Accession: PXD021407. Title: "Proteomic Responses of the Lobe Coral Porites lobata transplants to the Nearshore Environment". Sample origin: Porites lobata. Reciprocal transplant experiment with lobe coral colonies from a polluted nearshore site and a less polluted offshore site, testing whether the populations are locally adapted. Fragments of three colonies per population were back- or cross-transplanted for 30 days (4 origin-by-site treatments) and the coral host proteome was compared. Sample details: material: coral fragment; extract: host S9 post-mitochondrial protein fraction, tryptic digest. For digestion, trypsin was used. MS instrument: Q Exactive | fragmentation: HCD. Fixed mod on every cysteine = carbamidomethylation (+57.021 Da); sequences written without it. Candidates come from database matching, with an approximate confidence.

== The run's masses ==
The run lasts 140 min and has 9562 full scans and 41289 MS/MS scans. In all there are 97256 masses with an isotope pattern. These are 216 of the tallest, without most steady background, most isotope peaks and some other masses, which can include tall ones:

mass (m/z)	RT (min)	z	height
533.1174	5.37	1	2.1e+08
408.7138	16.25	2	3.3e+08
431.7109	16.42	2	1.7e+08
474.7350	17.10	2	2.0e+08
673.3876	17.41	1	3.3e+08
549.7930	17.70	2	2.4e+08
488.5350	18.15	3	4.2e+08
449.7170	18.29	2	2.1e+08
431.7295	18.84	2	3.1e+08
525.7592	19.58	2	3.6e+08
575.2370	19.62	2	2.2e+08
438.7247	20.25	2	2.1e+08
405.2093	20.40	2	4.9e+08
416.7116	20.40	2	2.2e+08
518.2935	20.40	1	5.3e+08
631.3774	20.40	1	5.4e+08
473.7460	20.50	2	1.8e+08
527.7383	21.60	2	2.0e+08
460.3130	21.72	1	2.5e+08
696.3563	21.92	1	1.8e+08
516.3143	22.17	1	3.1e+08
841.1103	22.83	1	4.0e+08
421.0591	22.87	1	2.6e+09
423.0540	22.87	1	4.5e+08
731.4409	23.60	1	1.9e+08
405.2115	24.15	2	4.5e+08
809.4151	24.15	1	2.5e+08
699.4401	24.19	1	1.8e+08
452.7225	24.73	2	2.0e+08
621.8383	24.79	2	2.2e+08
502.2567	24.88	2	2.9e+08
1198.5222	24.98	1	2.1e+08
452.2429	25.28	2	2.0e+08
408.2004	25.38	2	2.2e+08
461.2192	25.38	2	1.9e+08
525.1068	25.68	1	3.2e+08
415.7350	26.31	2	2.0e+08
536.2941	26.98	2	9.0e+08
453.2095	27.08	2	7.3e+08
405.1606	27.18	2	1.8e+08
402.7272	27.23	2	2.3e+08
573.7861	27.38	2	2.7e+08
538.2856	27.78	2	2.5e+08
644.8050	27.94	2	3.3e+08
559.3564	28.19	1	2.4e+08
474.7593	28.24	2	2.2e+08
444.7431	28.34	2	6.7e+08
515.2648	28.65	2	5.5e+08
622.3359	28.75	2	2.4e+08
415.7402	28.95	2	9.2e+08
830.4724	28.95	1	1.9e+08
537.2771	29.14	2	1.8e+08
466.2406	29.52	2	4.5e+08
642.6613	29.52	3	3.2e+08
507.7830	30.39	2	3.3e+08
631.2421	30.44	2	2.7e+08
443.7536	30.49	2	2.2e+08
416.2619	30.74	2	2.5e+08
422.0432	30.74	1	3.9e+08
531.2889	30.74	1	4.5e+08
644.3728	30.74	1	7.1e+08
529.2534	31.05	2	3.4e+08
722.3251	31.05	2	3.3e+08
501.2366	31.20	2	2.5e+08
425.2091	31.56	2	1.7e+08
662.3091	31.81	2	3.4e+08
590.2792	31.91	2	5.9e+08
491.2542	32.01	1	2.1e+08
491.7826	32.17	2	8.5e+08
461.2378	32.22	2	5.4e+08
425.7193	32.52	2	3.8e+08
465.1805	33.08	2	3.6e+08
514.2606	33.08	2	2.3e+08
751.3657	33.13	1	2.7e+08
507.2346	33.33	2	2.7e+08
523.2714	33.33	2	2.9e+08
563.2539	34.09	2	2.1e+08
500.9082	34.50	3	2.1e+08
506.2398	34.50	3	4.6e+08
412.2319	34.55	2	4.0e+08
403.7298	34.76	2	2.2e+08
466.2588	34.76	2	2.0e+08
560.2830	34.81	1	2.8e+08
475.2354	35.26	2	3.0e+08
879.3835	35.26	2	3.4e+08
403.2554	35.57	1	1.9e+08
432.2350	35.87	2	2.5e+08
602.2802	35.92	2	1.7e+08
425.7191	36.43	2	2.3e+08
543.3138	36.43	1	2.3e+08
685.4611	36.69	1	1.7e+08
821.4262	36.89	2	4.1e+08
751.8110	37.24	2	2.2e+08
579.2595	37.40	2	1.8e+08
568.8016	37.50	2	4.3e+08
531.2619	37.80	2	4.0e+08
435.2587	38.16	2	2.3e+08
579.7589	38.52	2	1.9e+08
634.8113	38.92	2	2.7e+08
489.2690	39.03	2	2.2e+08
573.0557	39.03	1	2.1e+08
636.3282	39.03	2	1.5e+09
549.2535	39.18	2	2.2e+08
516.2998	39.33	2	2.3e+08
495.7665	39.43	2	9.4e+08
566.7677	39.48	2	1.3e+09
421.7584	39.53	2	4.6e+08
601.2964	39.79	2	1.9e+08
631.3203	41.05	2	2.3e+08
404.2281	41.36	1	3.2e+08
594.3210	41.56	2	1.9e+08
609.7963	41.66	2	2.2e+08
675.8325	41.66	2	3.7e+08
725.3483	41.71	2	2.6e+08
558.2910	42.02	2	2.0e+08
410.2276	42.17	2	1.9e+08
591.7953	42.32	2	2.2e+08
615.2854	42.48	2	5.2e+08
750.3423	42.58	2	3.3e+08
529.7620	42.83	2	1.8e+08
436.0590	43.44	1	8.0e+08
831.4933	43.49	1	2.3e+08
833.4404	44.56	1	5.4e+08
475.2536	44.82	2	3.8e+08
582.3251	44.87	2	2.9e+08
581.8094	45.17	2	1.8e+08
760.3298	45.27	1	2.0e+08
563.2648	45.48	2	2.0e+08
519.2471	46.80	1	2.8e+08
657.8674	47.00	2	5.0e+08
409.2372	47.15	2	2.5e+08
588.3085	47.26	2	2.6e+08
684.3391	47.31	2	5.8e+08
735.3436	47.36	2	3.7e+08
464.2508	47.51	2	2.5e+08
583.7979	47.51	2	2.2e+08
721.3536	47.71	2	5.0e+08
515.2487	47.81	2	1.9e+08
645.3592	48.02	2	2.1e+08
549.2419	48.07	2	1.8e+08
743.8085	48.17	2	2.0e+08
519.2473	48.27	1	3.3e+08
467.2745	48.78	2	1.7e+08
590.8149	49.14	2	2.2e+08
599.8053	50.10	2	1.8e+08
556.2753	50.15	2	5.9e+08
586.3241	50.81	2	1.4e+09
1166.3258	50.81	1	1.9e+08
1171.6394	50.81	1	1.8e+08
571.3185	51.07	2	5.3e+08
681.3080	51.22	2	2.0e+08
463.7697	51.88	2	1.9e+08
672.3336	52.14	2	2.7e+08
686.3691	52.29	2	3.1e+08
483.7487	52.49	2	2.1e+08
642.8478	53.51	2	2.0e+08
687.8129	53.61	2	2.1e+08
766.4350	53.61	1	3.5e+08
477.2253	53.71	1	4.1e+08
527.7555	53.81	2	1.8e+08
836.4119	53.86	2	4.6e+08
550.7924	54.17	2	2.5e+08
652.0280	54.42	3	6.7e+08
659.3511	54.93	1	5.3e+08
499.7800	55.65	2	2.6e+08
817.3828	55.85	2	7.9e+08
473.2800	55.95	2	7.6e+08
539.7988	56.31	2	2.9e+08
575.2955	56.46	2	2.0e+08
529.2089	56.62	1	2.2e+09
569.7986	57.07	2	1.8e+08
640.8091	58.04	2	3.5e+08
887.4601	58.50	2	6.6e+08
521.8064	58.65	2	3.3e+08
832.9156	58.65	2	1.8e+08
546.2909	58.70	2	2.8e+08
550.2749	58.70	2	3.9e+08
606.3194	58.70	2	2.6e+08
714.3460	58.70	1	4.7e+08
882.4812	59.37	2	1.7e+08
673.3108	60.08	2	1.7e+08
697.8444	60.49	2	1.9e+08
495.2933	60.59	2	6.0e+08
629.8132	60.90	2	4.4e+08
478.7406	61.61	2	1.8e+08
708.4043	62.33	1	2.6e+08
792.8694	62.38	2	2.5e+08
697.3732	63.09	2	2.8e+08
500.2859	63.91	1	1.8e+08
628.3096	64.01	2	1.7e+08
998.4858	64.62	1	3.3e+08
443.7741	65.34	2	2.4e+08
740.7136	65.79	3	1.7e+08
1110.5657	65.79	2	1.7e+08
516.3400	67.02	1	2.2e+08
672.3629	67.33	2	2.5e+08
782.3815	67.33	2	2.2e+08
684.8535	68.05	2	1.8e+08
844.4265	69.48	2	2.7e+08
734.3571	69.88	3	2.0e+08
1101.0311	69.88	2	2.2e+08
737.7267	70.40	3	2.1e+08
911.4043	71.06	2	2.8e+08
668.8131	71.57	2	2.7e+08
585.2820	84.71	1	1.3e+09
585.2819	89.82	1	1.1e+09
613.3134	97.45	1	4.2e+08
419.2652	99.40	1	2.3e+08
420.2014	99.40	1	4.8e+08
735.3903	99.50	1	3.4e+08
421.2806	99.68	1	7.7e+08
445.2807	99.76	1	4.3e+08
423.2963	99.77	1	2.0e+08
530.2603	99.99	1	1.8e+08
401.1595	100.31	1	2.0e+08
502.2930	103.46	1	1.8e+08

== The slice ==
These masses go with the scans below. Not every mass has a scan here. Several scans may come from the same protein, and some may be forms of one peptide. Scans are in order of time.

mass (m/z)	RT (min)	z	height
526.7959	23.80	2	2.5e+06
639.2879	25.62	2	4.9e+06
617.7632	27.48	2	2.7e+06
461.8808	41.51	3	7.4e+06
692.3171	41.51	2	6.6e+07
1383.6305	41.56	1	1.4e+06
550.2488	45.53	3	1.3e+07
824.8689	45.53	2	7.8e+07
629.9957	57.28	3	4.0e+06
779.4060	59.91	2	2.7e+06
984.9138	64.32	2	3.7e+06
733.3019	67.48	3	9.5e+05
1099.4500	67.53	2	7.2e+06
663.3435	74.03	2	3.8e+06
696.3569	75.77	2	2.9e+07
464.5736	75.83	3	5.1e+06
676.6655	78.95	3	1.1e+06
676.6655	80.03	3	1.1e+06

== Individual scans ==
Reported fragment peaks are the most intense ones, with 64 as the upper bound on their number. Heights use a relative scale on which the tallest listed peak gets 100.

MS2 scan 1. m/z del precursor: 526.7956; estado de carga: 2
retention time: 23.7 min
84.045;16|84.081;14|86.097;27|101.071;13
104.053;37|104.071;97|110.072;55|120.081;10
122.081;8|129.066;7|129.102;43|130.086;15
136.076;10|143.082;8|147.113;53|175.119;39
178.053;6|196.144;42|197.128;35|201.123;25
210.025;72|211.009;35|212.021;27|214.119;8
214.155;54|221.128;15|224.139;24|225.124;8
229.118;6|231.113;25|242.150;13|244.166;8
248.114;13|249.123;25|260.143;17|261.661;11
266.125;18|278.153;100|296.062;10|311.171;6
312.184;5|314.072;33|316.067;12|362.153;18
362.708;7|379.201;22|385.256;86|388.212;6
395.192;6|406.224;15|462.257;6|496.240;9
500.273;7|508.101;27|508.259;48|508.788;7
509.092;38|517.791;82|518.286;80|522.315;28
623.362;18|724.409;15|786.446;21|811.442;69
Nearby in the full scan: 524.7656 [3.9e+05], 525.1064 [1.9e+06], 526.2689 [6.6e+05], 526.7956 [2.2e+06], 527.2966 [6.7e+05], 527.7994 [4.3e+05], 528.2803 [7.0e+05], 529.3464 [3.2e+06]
Ranked matches:
* QLSTTHPIR, very high
From: 14-3-3 domain-containing protein (PLOB_00041220, A0ABN8PBL3)
Peak annotations:
175.119 → y1 +R
385.256 → y3 +PI
522.315 → y4 +H
261.661 → y4^2
623.362 → y5 +T
312.184 → y5^2
724.409 → y6 +T
362.708 → y6^2
811.442 → y7 +S
406.224 → y7^2
242.150 → b2 +QL
224.139 → b2-H2O
225.124 → b2-NH3
311.171 → b3-H2O
101.071 → a1
214.155 → a2
517.791 → p-H2O^2
518.286 → p-NH3^2
84.045 → Q-NH3 immonium
86.097 → L/I immonium
110.072 → H immonium

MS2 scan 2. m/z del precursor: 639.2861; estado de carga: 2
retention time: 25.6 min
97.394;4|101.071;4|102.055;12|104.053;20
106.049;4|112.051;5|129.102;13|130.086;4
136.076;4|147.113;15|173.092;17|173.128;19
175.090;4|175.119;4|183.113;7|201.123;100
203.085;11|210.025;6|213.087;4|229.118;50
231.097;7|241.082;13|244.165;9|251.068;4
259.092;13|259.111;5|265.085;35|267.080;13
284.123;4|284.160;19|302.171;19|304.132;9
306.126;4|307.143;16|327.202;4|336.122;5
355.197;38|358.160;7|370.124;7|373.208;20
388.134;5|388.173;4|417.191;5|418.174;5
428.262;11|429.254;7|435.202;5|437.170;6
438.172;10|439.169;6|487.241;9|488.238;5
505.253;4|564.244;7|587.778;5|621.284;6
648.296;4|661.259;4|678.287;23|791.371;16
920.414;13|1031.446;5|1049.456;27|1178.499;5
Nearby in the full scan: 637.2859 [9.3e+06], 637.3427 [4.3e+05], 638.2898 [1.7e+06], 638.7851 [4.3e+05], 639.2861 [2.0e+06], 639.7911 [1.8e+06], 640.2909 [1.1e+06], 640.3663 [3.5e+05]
Ranked matches:
* VEEELNEQCK, very high
From: 14-3-3 domain-containing protein (PLOB_00041220, A0ABN8PBL3)
Peak annotations:
147.113 → y1 +K
307.143 → y2 +C
435.202 → y3 +Q
564.244 → y4 +E
678.287 → y5 +N
791.371 → y6 +L
920.414 → y7 +E
1049.456 → y8 +E
1178.499 → y9 +E
229.118 → b2 +VE
358.160 → b3 +E
129.102 → y1-H2O
130.086 → y1-NH3
417.191 → y3-H2O
418.174 → y3-NH3
661.259 → y5-NH3
1031.446 → y8-H2O
201.123 → a2
370.124 → internal EEE-H2O
388.134 → internal EEE
101.071 → Q immonium
102.055 → E immonium

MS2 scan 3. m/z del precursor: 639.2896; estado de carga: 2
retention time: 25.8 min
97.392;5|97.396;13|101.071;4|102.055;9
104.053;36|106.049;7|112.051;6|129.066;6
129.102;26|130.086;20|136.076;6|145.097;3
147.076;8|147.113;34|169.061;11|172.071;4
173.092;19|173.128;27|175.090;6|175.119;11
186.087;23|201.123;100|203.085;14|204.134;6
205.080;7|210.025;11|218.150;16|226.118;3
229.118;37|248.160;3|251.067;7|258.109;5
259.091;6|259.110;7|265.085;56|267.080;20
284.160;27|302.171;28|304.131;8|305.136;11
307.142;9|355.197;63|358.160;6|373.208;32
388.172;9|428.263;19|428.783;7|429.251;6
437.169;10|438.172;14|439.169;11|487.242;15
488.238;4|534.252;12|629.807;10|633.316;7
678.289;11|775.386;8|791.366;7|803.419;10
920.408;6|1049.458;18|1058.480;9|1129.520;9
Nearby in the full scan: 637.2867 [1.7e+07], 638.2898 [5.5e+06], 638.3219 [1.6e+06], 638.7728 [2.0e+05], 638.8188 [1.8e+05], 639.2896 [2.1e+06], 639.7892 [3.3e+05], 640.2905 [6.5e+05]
The same precursor as scan 2 and at about the same time. Shared peaks include scan 2's b2, b3, y1, y2, y5, y6, y7 and y8.
Ranked matches:
* VEEELNEQCK, very high
From: 14-3-3 domain-containing protein (PLOB_00041220, A0ABN8PBL3)
Peak annotations:
147.113 → y1 +K
307.142 → y2 +C
678.289 → y5 +NEQ
791.366 → y6 +L
920.408 → y7 +E
1049.458 → y8 +E
229.118 → b2 +VE
358.160 → b3 +E
129.102 → y1-H2O
130.086 → y1-NH3
201.123 → a2
101.071 → Q immonium
102.055 → E immonium

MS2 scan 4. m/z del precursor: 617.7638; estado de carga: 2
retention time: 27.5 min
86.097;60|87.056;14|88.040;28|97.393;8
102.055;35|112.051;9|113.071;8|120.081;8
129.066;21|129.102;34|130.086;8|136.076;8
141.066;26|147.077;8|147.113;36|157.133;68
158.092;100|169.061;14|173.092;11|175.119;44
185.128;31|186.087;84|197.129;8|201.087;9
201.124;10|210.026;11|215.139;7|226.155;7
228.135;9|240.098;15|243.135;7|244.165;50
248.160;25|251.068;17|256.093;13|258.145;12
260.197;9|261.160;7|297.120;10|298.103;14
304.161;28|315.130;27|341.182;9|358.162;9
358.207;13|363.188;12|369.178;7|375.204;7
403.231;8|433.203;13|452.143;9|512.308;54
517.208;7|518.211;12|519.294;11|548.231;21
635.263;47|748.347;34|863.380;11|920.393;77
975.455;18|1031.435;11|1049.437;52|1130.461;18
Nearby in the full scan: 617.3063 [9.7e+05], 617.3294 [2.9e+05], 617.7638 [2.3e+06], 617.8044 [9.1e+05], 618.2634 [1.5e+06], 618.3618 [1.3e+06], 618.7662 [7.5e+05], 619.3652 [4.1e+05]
Ranked matches:
* NAEGDLSDEER, very high
From: 14-3-3 domain-containing protein (PLOB_00041220, A0ABN8PBL3)
Peak annotations:
175.119 → y1 +R
304.161 → y2 +E
433.203 → y3 +E
548.231 → y4 +D
635.263 → y5 +S
748.347 → y6 +L
863.380 → y7 +D
920.393 → y8 +G
1049.437 → y9 +E
186.087 → b2 +NA
315.130 → b3 +E
1031.435 → y9-H2O
169.061 → b2-NH3
297.120 → b3-H2O
298.103 → b3-NH3
87.056 → a1
158.092 → a2
173.092 → internal AE-CO
201.087 → internal AE
201.124 → internal LS
86.097 → L/I immonium
88.040 → D immonium
102.055 → E immonium

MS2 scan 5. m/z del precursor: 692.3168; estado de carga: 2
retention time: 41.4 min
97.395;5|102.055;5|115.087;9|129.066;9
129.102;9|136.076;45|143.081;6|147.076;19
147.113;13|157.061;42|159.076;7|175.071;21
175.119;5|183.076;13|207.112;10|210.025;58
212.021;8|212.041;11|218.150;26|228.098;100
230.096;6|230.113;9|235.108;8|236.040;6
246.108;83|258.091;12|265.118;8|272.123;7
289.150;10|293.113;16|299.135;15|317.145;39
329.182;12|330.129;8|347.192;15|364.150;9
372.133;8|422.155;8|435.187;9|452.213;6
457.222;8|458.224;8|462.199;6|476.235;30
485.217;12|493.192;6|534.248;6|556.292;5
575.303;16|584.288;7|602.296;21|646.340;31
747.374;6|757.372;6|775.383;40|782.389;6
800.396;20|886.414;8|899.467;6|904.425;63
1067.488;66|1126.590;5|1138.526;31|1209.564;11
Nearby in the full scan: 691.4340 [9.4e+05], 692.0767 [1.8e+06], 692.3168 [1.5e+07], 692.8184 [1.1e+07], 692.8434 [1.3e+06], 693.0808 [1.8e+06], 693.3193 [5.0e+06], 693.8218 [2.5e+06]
Ranked matches:
* SSAAYEEAVEEAK, very high
From: 14-3-3 domain-containing protein (PLOB_00041220, A0ABN8PBL3)
Peak annotations:
147.113 → y1 +K
218.150 → y2 +A
347.192 → y3 +E
476.235 → y4 +E
575.303 → y5 +V
646.340 → y6 +A
775.383 → y7 +E
904.425 → y8 +E
1067.488 → y9 +Y
534.248 → y9^2
1138.526 → y10 +A
1209.564 → y11 +A
175.071 → b2 +SS
246.108 → b3 +A
317.145 → b4 +A
129.102 → y1-H2O
329.182 → y3-H2O
458.224 → y4-H2O
757.372 → y7-H2O
886.414 → y8-H2O
157.061 → b2-H2O
228.098 → b3-H2O
299.135 → b4-H2O
462.199 → b5-H2O
147.076 → a2
289.150 → a4
115.087 → internal AA-CO
143.081 → internal AA
159.076 → internal SA
207.112 → internal AY-CO
230.113 → internal SAA
235.108 → internal AY
265.118 → internal YE-CO
293.113 → internal YE
330.129 → internal EEA
364.150 → internal AYE
422.155 → internal YEE
435.187 → internal AAYE
493.192 → internal AYEE
102.055 → E immonium
136.076 → Y immonium

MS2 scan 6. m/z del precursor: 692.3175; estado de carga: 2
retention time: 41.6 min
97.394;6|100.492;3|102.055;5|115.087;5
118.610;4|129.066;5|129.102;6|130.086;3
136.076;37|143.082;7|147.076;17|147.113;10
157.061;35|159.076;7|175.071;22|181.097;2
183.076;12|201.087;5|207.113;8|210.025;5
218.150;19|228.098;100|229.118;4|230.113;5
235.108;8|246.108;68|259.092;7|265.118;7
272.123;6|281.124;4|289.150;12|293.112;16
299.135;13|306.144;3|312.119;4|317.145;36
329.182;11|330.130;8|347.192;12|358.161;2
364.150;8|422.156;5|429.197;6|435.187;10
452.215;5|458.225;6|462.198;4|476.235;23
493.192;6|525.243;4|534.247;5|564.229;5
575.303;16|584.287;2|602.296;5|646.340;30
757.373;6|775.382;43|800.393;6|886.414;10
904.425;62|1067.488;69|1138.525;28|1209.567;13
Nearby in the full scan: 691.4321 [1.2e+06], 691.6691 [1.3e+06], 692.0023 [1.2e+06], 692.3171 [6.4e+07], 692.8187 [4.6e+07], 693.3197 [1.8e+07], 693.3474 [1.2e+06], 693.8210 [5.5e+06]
Same precursor as scan 5 and at about the same time. Shared peaks include scan 5's y5, y6, y7, y8, y9, y9^2, y10 and y11.
Ranked matches:
* SSAAYEEAVEEAK, very high
From: 14-3-3 domain-containing protein (PLOB_00041220, A0ABN8PBL3)
Peak annotations:
147.113 → y1 +K
218.150 → y2 +A
347.192 → y3 +E
476.235 → y4 +E
575.303 → y5 +V
646.340 → y6 +A
775.382 → y7 +E
904.425 → y8 +E
1067.488 → y9 +Y
534.247 → y9^2
1138.525 → y10 +A
1209.567 → y11 +A
175.071 → b2 +SS
246.108 → b3 +A
317.145 → b4 +A
129.102 → y1-H2O
130.086 → y1-NH3
329.182 → y3-H2O
458.225 → y4-H2O
757.373 → y7-H2O
886.414 → y8-H2O
525.243 → y9-H2O^2
157.061 → b2-H2O
228.098 → b3-H2O
299.135 → b4-H2O
462.198 → b5-H2O
147.076 → a2
289.150 → a4
115.087 → internal AA-CO
143.082 → internal AA
159.076 → internal SA
183.076 → internal EA-H2O
201.087 → internal EA
207.113 → internal AY-CO
229.118 → internal VE
230.113 → internal SAA
235.108 → internal AY
259.092 → internal EE
265.118 → internal YE-CO
293.112 → internal YE
306.144 → internal AAY
312.119 → internal EEA-H2O
330.130 → internal EEA
358.161 → internal VEE
364.150 → internal AYE
422.156 → internal YEE
429.197 → internal EEAV
435.187 → internal AAYE
493.192 → internal AYEE
102.055 → E immonium
136.076 → Y immonium

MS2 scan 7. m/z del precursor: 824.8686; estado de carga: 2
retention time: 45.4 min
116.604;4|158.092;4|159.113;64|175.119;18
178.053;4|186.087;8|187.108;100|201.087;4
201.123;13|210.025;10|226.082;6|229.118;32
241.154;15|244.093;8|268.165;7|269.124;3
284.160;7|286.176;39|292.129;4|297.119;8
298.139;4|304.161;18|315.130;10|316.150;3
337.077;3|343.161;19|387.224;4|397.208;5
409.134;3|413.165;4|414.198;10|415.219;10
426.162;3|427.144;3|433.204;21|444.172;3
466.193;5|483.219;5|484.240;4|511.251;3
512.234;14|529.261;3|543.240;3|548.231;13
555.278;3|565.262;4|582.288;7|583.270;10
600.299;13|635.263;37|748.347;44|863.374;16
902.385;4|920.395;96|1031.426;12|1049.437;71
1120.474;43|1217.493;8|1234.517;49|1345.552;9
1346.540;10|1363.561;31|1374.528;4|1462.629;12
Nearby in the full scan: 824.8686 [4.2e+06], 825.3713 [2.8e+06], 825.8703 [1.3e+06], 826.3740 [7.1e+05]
Relative to scan 4, this peptide measures about 414.21 Da heavier. The peaks in common include that scan's y2, y3, y4, y5, y6, y7, y8 and y9. Moved by the same mass: scan 4's b2 to 600.299 (b6 here).
Ranked matches:
* SVVENAEGDLSDEER, very high
From: 14-3-3 domain-containing protein (PLOB_00041220, A0ABN8PBL3)
Peak annotations:
175.119 → y1 +R
304.161 → y2 +E
433.204 → y3 +E
548.231 → y4 +D
635.263 → y5 +S
748.347 → y6 +L
863.374 → y7 +D
920.395 → y8 +G
1049.437 → y9 +E
1120.474 → y10 +A
1234.517 → y11 +N
1363.561 → y12 +E
1462.629 → y13 +V
187.108 → b2 +SV
286.176 → b3 +V
415.219 → b4 +E
529.261 → b5 +N
600.299 → b6 +A
158.092 → y1-NH3
902.385 → y8-H2O
1031.426 → y9-H2O
1217.493 → y11-NH3
1346.540 → y12-NH3
268.165 → b3-H2O
397.208 → b4-H2O
511.251 → b5-H2O
512.234 → b5-NH3
582.288 → b6-H2O
583.270 → b6-NH3
159.113 → a2
387.224 → a4
186.087 → internal NA
201.087 → internal AE
201.123 → internal LS
226.082 → internal EN-H2O
229.118 → internal VE
244.093 → internal EN
297.119 → internal ENA-H2O
298.139 → internal DLS-H2O
315.130 → internal ENA
316.150 → internal DLS
343.161 → internal VEN
414.198 → internal VENA
444.172 → internal ENAE

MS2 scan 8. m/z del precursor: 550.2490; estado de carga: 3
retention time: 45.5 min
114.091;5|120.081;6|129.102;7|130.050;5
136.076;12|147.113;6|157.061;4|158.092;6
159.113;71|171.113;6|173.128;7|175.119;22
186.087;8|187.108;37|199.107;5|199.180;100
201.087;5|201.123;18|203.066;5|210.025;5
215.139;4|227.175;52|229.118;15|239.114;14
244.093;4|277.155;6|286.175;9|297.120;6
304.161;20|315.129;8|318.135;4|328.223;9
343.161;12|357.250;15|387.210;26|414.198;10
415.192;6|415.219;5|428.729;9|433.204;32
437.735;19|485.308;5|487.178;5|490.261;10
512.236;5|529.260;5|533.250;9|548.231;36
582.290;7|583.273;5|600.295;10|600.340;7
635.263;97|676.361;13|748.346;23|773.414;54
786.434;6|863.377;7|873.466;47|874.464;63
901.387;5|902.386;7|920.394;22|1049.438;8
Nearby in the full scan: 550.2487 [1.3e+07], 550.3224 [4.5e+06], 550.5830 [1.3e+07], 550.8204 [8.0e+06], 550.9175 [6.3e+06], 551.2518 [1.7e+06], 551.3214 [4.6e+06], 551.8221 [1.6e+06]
Same neutral mass as scan 7, in a different charge state and at about the same time. The peaks in common include that scan's y2, y3, y4, y5, y6, y7, y8 and y9.
Ranked matches:
* SVVENAEGDLSDEER, very high
From: 14-3-3 domain-containing protein (PLOB_00041220, A0ABN8PBL3)
Peak annotations:
175.119 → y1 +R
304.161 → y2 +E
433.204 → y3 +E
548.231 → y4 +D
635.263 → y5 +S
318.135 → y5^2
748.346 → y6 +L
863.377 → y7 +D
920.394 → y8 +G
1049.438 → y9 +E
187.108 → b2 +SV
286.175 → b3 +V
415.219 → b4 +E
529.260 → b5 +N
600.295 → b6 +A
901.387 → b9 +EGD
158.092 → y1-NH3
415.192 → y3-H2O
902.386 → y8-H2O
512.236 → b5-NH3
582.290 → b6-H2O
583.273 → b6-NH3
159.113 → a2
173.128 → internal LS-CO
186.087 → internal NA
201.087 → internal AE
201.123 → internal LS
203.066 → internal SD
229.118 → internal VE
244.093 → internal EN
297.120 → internal ENA-H2O
315.129 → internal ENA
343.161 → internal VEN
414.198 → internal VENA

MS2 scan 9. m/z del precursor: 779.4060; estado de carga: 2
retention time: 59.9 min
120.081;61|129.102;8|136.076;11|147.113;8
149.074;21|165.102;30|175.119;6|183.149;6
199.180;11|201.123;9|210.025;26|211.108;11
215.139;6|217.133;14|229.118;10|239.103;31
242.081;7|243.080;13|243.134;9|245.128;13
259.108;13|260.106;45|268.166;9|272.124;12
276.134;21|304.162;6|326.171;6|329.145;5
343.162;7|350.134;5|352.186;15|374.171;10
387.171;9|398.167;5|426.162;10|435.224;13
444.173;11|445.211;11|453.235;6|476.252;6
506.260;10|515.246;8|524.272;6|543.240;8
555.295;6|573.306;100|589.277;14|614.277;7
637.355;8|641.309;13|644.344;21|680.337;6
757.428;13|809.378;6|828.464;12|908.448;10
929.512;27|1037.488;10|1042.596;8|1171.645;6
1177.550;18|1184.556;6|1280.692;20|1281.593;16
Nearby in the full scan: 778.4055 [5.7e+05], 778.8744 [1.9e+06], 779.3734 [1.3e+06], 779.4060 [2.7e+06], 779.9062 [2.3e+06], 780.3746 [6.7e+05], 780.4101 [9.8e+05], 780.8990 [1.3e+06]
Ranked matches: no peptide assigned

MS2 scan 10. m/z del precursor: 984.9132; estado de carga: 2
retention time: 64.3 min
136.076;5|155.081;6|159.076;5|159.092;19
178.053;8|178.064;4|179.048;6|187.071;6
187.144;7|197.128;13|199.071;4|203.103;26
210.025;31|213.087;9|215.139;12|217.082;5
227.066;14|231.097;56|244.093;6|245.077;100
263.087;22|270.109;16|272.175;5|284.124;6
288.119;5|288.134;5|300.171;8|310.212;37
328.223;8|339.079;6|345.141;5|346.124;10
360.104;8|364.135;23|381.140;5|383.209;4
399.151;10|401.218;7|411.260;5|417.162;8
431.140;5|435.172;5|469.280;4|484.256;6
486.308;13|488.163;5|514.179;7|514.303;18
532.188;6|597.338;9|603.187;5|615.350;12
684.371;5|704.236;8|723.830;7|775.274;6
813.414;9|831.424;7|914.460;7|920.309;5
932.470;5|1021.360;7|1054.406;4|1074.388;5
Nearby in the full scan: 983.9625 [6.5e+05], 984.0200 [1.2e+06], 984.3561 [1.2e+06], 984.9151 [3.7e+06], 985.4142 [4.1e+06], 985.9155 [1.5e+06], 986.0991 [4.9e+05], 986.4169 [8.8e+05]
Ranked matches:
* LTLWTSETDQDEDATED, very high
From: 14-3-3 domain-containing protein (PLOB_00041220, A0ABN8PBL3)
Peak annotations:
263.087 → y2 +ED
364.135 → y3 +T
435.172 → y4 +A
215.139 → b2 +LT
328.223 → b3 +L
514.303 → b4 +W
615.350 → b5 +T
831.424 → b7 +SE
932.470 → b8 +T
245.077 → y2-H2O
346.124 → y3-H2O
417.162 → y4-H2O
532.188 → y5-H2O
197.128 → b2-H2O
310.212 → b3-H2O
597.338 → b5-H2O
684.371 → b6-H2O
813.414 → b7-H2O
914.460 → b8-H2O
187.144 → a2
486.308 → a4
159.076 → internal DA-CO
187.071 → internal DA
199.071 → internal SE-H2O
203.103 → internal ET-CO
213.087 → internal ET-H2O
217.082 → internal SE
231.097 → internal ET
244.093 → internal DQ
270.109 → internal DAT-H2O
272.175 → internal LW-CO
288.119 → internal DAT
288.134 → internal WT
300.171 → internal LW
345.141 → internal TDQ
360.104 → internal DED
383.209 → internal TLW-H2O
401.218 → internal TLW
431.140 → internal DEDA
488.163 → internal DQDE
159.092 → W immonium

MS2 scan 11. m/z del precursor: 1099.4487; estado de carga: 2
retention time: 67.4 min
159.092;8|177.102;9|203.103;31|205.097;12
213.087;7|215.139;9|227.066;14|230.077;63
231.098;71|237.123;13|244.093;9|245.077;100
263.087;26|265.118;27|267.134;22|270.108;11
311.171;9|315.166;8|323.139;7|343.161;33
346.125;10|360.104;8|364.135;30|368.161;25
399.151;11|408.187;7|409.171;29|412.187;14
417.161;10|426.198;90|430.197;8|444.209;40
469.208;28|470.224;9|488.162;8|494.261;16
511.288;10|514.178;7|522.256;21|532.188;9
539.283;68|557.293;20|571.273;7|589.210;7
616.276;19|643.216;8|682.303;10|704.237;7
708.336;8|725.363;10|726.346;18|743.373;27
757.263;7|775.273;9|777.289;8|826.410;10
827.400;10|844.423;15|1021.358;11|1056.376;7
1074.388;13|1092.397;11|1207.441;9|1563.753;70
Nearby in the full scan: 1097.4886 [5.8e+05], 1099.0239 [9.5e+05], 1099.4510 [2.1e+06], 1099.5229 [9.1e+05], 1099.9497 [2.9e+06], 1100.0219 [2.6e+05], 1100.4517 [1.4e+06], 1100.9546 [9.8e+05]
Compared with scan 10, the neutral mass is about 229.07 Da heavier. Shared peaks include scan 10's y2 and y3. Moved by the same mass: that scan's b2 to 444.209 (b4 here), b3 to 557.293 (b5 here), b4 to 743.373 (b6 here), b5 to 844.423 (b7 here).
Ranked matches:
* DNLTLWTSETDQDEDATED, high
From: 14-3-3 domain-containing protein (PLOB_00041220, A0ABN8PBL3)
Peak annotations:
263.087 → y2 +ED
364.135 → y3 +T
230.077 → b2 +DN
343.161 → b3 +L
444.209 → b4 +T
557.293 → b5 +L
743.373 → b6 +W
844.423 → b7 +T
245.077 → y2-H2O
346.125 → y3-H2O
417.161 → y4-H2O
532.188 → y5-H2O
426.198 → b4-H2O
539.283 → b5-H2O
725.363 → b6-H2O
726.346 → b6-NH3
826.410 → b7-H2O
827.400 → b7-NH3
315.166 → a3
203.103 → internal ET-CO
213.087 → internal ET-H2O
215.139 → internal LT
231.098 → internal ET
244.093 → internal DQ
360.104 → internal DED
488.162 → internal DQDE
159.092 → W immonium

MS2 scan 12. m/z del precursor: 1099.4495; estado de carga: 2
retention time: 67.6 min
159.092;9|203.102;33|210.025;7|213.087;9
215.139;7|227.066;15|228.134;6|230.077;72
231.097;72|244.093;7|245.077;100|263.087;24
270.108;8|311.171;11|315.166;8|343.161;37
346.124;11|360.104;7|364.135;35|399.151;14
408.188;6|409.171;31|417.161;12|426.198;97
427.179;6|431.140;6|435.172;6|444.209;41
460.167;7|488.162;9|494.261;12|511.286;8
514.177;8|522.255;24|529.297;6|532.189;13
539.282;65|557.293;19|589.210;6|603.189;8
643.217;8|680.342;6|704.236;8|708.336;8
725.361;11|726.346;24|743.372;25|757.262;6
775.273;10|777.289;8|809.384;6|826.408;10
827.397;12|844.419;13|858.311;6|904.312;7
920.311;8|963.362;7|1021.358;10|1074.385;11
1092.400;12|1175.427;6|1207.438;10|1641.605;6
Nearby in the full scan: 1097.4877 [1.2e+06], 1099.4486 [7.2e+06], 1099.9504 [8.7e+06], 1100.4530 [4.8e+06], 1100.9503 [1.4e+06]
Same precursor as scan 11 and at about the same time. The peaks in common include scan 11's b2, b3, b4, b5, b6, b7, y2 and y3.
Ranked matches:
* DNLTLWTSETDQDEDATED, very high
From: 14-3-3 domain-containing protein (PLOB_00041220, A0ABN8PBL3)
Peak annotations:
263.087 → y2 +ED
364.135 → y3 +T
435.172 → y4 +A
1641.605 → y14
230.077 → b2 +DN
343.161 → b3 +L
444.209 → b4 +T
557.293 → b5 +L
743.372 → b6 +W
844.419 → b7 +T
245.077 → y2-H2O
346.124 → y3-H2O
417.161 → y4-H2O
532.189 → y5-H2O
904.312 → y8-H2O
426.198 → b4-H2O
427.179 → b4-NH3
539.282 → b5-H2O
725.361 → b6-H2O
726.346 → b6-NH3
826.408 → b7-H2O
827.397 → b7-NH3
315.166 → a3
529.297 → a5
203.102 → internal ET-CO
213.087 → internal ET-H2O
215.139 → internal LT
228.134 → internal NL
231.097 → internal ET
244.093 → internal DQ
360.104 → internal DED
431.140 → internal DEDA
460.167 → internal TDQD
488.162 → internal DQDE
159.092 → W immonium

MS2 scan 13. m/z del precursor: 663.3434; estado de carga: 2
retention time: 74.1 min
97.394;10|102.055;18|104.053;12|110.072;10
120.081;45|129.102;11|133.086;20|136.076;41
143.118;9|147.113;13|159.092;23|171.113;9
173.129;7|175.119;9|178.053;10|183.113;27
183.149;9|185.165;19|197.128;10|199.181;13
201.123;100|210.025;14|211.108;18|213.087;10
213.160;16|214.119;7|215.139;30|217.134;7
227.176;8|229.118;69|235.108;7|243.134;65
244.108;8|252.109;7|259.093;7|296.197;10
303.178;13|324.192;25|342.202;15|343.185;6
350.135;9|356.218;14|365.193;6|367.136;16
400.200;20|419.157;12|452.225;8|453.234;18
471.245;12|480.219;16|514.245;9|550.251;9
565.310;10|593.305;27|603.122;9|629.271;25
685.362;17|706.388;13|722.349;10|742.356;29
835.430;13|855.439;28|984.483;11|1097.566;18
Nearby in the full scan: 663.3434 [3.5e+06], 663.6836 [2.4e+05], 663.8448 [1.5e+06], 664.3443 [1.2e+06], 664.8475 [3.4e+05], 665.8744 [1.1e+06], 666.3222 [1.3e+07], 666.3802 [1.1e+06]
Ranked matches:
* EVLELIDNHLM, very high
From: 14-3-3 domain-containing protein (PLOB_00041220, A0ABN8PBL3)
Peak annotations:
400.200 → y3 +HLM
514.245 → y4 +N
629.271 → y5 +D
742.356 → y6 +I
855.439 → y7 +L
984.483 → y8 +E
1097.566 → y9 +L
229.118 → b2 +EV
342.202 → b3 +L
471.245 → b4 +E
211.108 → b2-H2O
324.192 → b3-H2O
453.234 → b4-H2O
102.055 → a1
201.123 → a2
356.218 → internal LEL
365.193 → internal NHL
367.136 → internal DNH
480.219 → internal IDNH
104.053 → M immonium
110.072 → H immonium

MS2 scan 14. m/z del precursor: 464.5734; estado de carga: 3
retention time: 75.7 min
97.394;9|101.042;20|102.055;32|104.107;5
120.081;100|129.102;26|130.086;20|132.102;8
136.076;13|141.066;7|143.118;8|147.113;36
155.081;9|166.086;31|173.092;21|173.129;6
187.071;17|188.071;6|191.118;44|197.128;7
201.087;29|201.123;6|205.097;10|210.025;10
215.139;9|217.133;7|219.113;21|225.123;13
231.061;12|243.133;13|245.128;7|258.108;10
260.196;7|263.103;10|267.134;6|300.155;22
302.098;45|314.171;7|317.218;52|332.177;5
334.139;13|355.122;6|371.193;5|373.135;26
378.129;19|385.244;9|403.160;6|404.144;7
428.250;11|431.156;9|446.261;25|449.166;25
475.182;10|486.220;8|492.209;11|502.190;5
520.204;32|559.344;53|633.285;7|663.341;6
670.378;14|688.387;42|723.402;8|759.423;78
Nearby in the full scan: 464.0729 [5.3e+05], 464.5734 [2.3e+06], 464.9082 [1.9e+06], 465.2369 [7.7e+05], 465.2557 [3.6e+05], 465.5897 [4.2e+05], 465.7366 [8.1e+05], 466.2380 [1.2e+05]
Ranked matches: no reliable match

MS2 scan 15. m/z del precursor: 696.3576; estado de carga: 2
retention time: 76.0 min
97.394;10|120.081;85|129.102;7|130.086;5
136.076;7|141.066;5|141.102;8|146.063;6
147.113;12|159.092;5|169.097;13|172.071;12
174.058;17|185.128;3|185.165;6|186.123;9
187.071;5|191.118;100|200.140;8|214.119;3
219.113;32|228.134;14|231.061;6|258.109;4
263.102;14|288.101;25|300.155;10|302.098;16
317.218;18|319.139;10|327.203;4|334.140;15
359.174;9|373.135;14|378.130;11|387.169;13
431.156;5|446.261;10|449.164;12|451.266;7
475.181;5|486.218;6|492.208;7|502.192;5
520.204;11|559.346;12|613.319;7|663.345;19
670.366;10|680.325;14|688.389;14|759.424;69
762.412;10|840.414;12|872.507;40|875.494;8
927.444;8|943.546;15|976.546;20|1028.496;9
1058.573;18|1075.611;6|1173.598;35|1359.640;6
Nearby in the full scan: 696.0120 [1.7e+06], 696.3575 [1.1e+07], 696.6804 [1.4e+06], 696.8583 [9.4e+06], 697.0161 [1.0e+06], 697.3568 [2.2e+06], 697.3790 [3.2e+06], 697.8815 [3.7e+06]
Ranked matches: not identified

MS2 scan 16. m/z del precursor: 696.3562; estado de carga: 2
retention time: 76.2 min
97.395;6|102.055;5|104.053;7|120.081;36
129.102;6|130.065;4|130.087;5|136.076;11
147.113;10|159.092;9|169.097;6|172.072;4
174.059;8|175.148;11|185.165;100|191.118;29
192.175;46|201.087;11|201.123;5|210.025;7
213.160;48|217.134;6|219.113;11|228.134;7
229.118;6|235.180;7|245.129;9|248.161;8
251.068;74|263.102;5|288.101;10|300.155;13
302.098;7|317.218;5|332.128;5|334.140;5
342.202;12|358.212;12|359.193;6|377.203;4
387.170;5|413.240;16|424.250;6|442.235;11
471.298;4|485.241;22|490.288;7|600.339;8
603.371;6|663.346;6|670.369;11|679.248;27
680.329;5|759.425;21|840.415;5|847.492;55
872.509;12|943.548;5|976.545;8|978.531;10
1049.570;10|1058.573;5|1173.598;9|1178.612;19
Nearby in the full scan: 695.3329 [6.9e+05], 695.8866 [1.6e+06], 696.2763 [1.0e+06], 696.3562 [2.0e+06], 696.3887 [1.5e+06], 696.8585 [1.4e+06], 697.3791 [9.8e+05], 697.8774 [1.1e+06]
Ranked matches: not identified

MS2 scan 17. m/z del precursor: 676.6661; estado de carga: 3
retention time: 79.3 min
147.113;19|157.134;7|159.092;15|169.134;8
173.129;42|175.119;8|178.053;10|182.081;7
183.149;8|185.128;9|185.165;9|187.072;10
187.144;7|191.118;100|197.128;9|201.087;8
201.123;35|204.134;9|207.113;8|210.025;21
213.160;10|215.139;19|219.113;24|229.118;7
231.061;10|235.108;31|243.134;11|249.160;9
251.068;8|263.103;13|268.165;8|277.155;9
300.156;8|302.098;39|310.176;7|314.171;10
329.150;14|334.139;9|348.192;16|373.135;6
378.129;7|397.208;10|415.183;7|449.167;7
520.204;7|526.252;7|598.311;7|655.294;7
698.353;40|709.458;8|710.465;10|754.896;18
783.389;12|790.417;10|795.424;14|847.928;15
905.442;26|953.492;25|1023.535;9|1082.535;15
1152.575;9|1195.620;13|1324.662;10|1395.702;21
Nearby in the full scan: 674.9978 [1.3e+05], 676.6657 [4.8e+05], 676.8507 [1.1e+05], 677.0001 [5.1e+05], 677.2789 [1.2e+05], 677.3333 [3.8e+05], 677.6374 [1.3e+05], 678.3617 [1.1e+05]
Ranked matches: unidentified

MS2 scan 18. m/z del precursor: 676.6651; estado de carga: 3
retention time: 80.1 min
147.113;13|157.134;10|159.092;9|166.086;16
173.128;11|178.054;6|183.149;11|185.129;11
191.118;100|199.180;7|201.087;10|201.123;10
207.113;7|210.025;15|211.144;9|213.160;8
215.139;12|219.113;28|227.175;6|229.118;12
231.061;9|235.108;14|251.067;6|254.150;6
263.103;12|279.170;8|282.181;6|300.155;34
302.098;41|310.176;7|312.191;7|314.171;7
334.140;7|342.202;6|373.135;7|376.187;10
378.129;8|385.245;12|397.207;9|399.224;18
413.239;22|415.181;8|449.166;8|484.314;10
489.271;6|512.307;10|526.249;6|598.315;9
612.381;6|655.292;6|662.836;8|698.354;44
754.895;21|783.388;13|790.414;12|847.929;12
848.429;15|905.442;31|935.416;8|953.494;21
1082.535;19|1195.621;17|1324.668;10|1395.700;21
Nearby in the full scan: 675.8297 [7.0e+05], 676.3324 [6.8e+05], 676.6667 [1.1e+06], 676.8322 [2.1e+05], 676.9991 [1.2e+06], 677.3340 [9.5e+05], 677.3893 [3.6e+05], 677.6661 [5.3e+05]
Ranked matches: none found

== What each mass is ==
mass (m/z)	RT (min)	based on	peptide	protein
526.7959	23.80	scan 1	QLSTTHPIR	14-3-3 domain-containing protein (A0ABN8PBL3)
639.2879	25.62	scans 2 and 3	VEEELNEQCK	14-3-3 domain-containing protein (A0ABN8PBL3)
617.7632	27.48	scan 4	NAEGDLSDEER	14-3-3 domain-containing protein (A0ABN8PBL3)
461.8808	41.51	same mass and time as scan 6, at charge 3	SSAAYEEAVEEAK	14-3-3 domain-containing protein (A0ABN8PBL3)
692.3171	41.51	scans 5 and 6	SSAAYEEAVEEAK	14-3-3 domain-containing protein (A0ABN8PBL3)
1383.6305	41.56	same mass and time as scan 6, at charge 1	SSAAYEEAVEEAK	14-3-3 domain-containing protein (A0ABN8PBL3)
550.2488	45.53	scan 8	SVVENAEGDLSDEER	14-3-3 domain-containing protein (A0ABN8PBL3)
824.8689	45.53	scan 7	SVVENAEGDLSDEER	14-3-3 domain-containing protein (A0ABN8PBL3)
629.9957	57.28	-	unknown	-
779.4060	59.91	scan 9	unknown	-
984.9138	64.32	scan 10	LTLWTSETDQDEDATED	14-3-3 domain-containing protein (A0ABN8PBL3)
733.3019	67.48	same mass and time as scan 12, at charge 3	DNLTLWTSETDQDEDATED	14-3-3 domain-containing protein (A0ABN8PBL3)
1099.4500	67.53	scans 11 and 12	DNLTLWTSETDQDEDATED	14-3-3 domain-containing protein (A0ABN8PBL3)
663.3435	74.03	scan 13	EVLELIDNHLM	14-3-3 domain-containing protein (A0ABN8PBL3)
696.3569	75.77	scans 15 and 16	unknown	-
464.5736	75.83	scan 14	unknown	-
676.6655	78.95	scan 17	unknown	-
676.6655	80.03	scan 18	unknown	-

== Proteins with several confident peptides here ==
- Scans 1, 2, 3, 4, 5, 6, 7, 8, 10, 11, 12 and 13: 8 peptides of 14-3-3 domain-containing protein (PLOB_00041220, A0ABN8PBL3). These scans cover residues 287-301, 345-365, 412-433 and 489-507 of its 507 residues.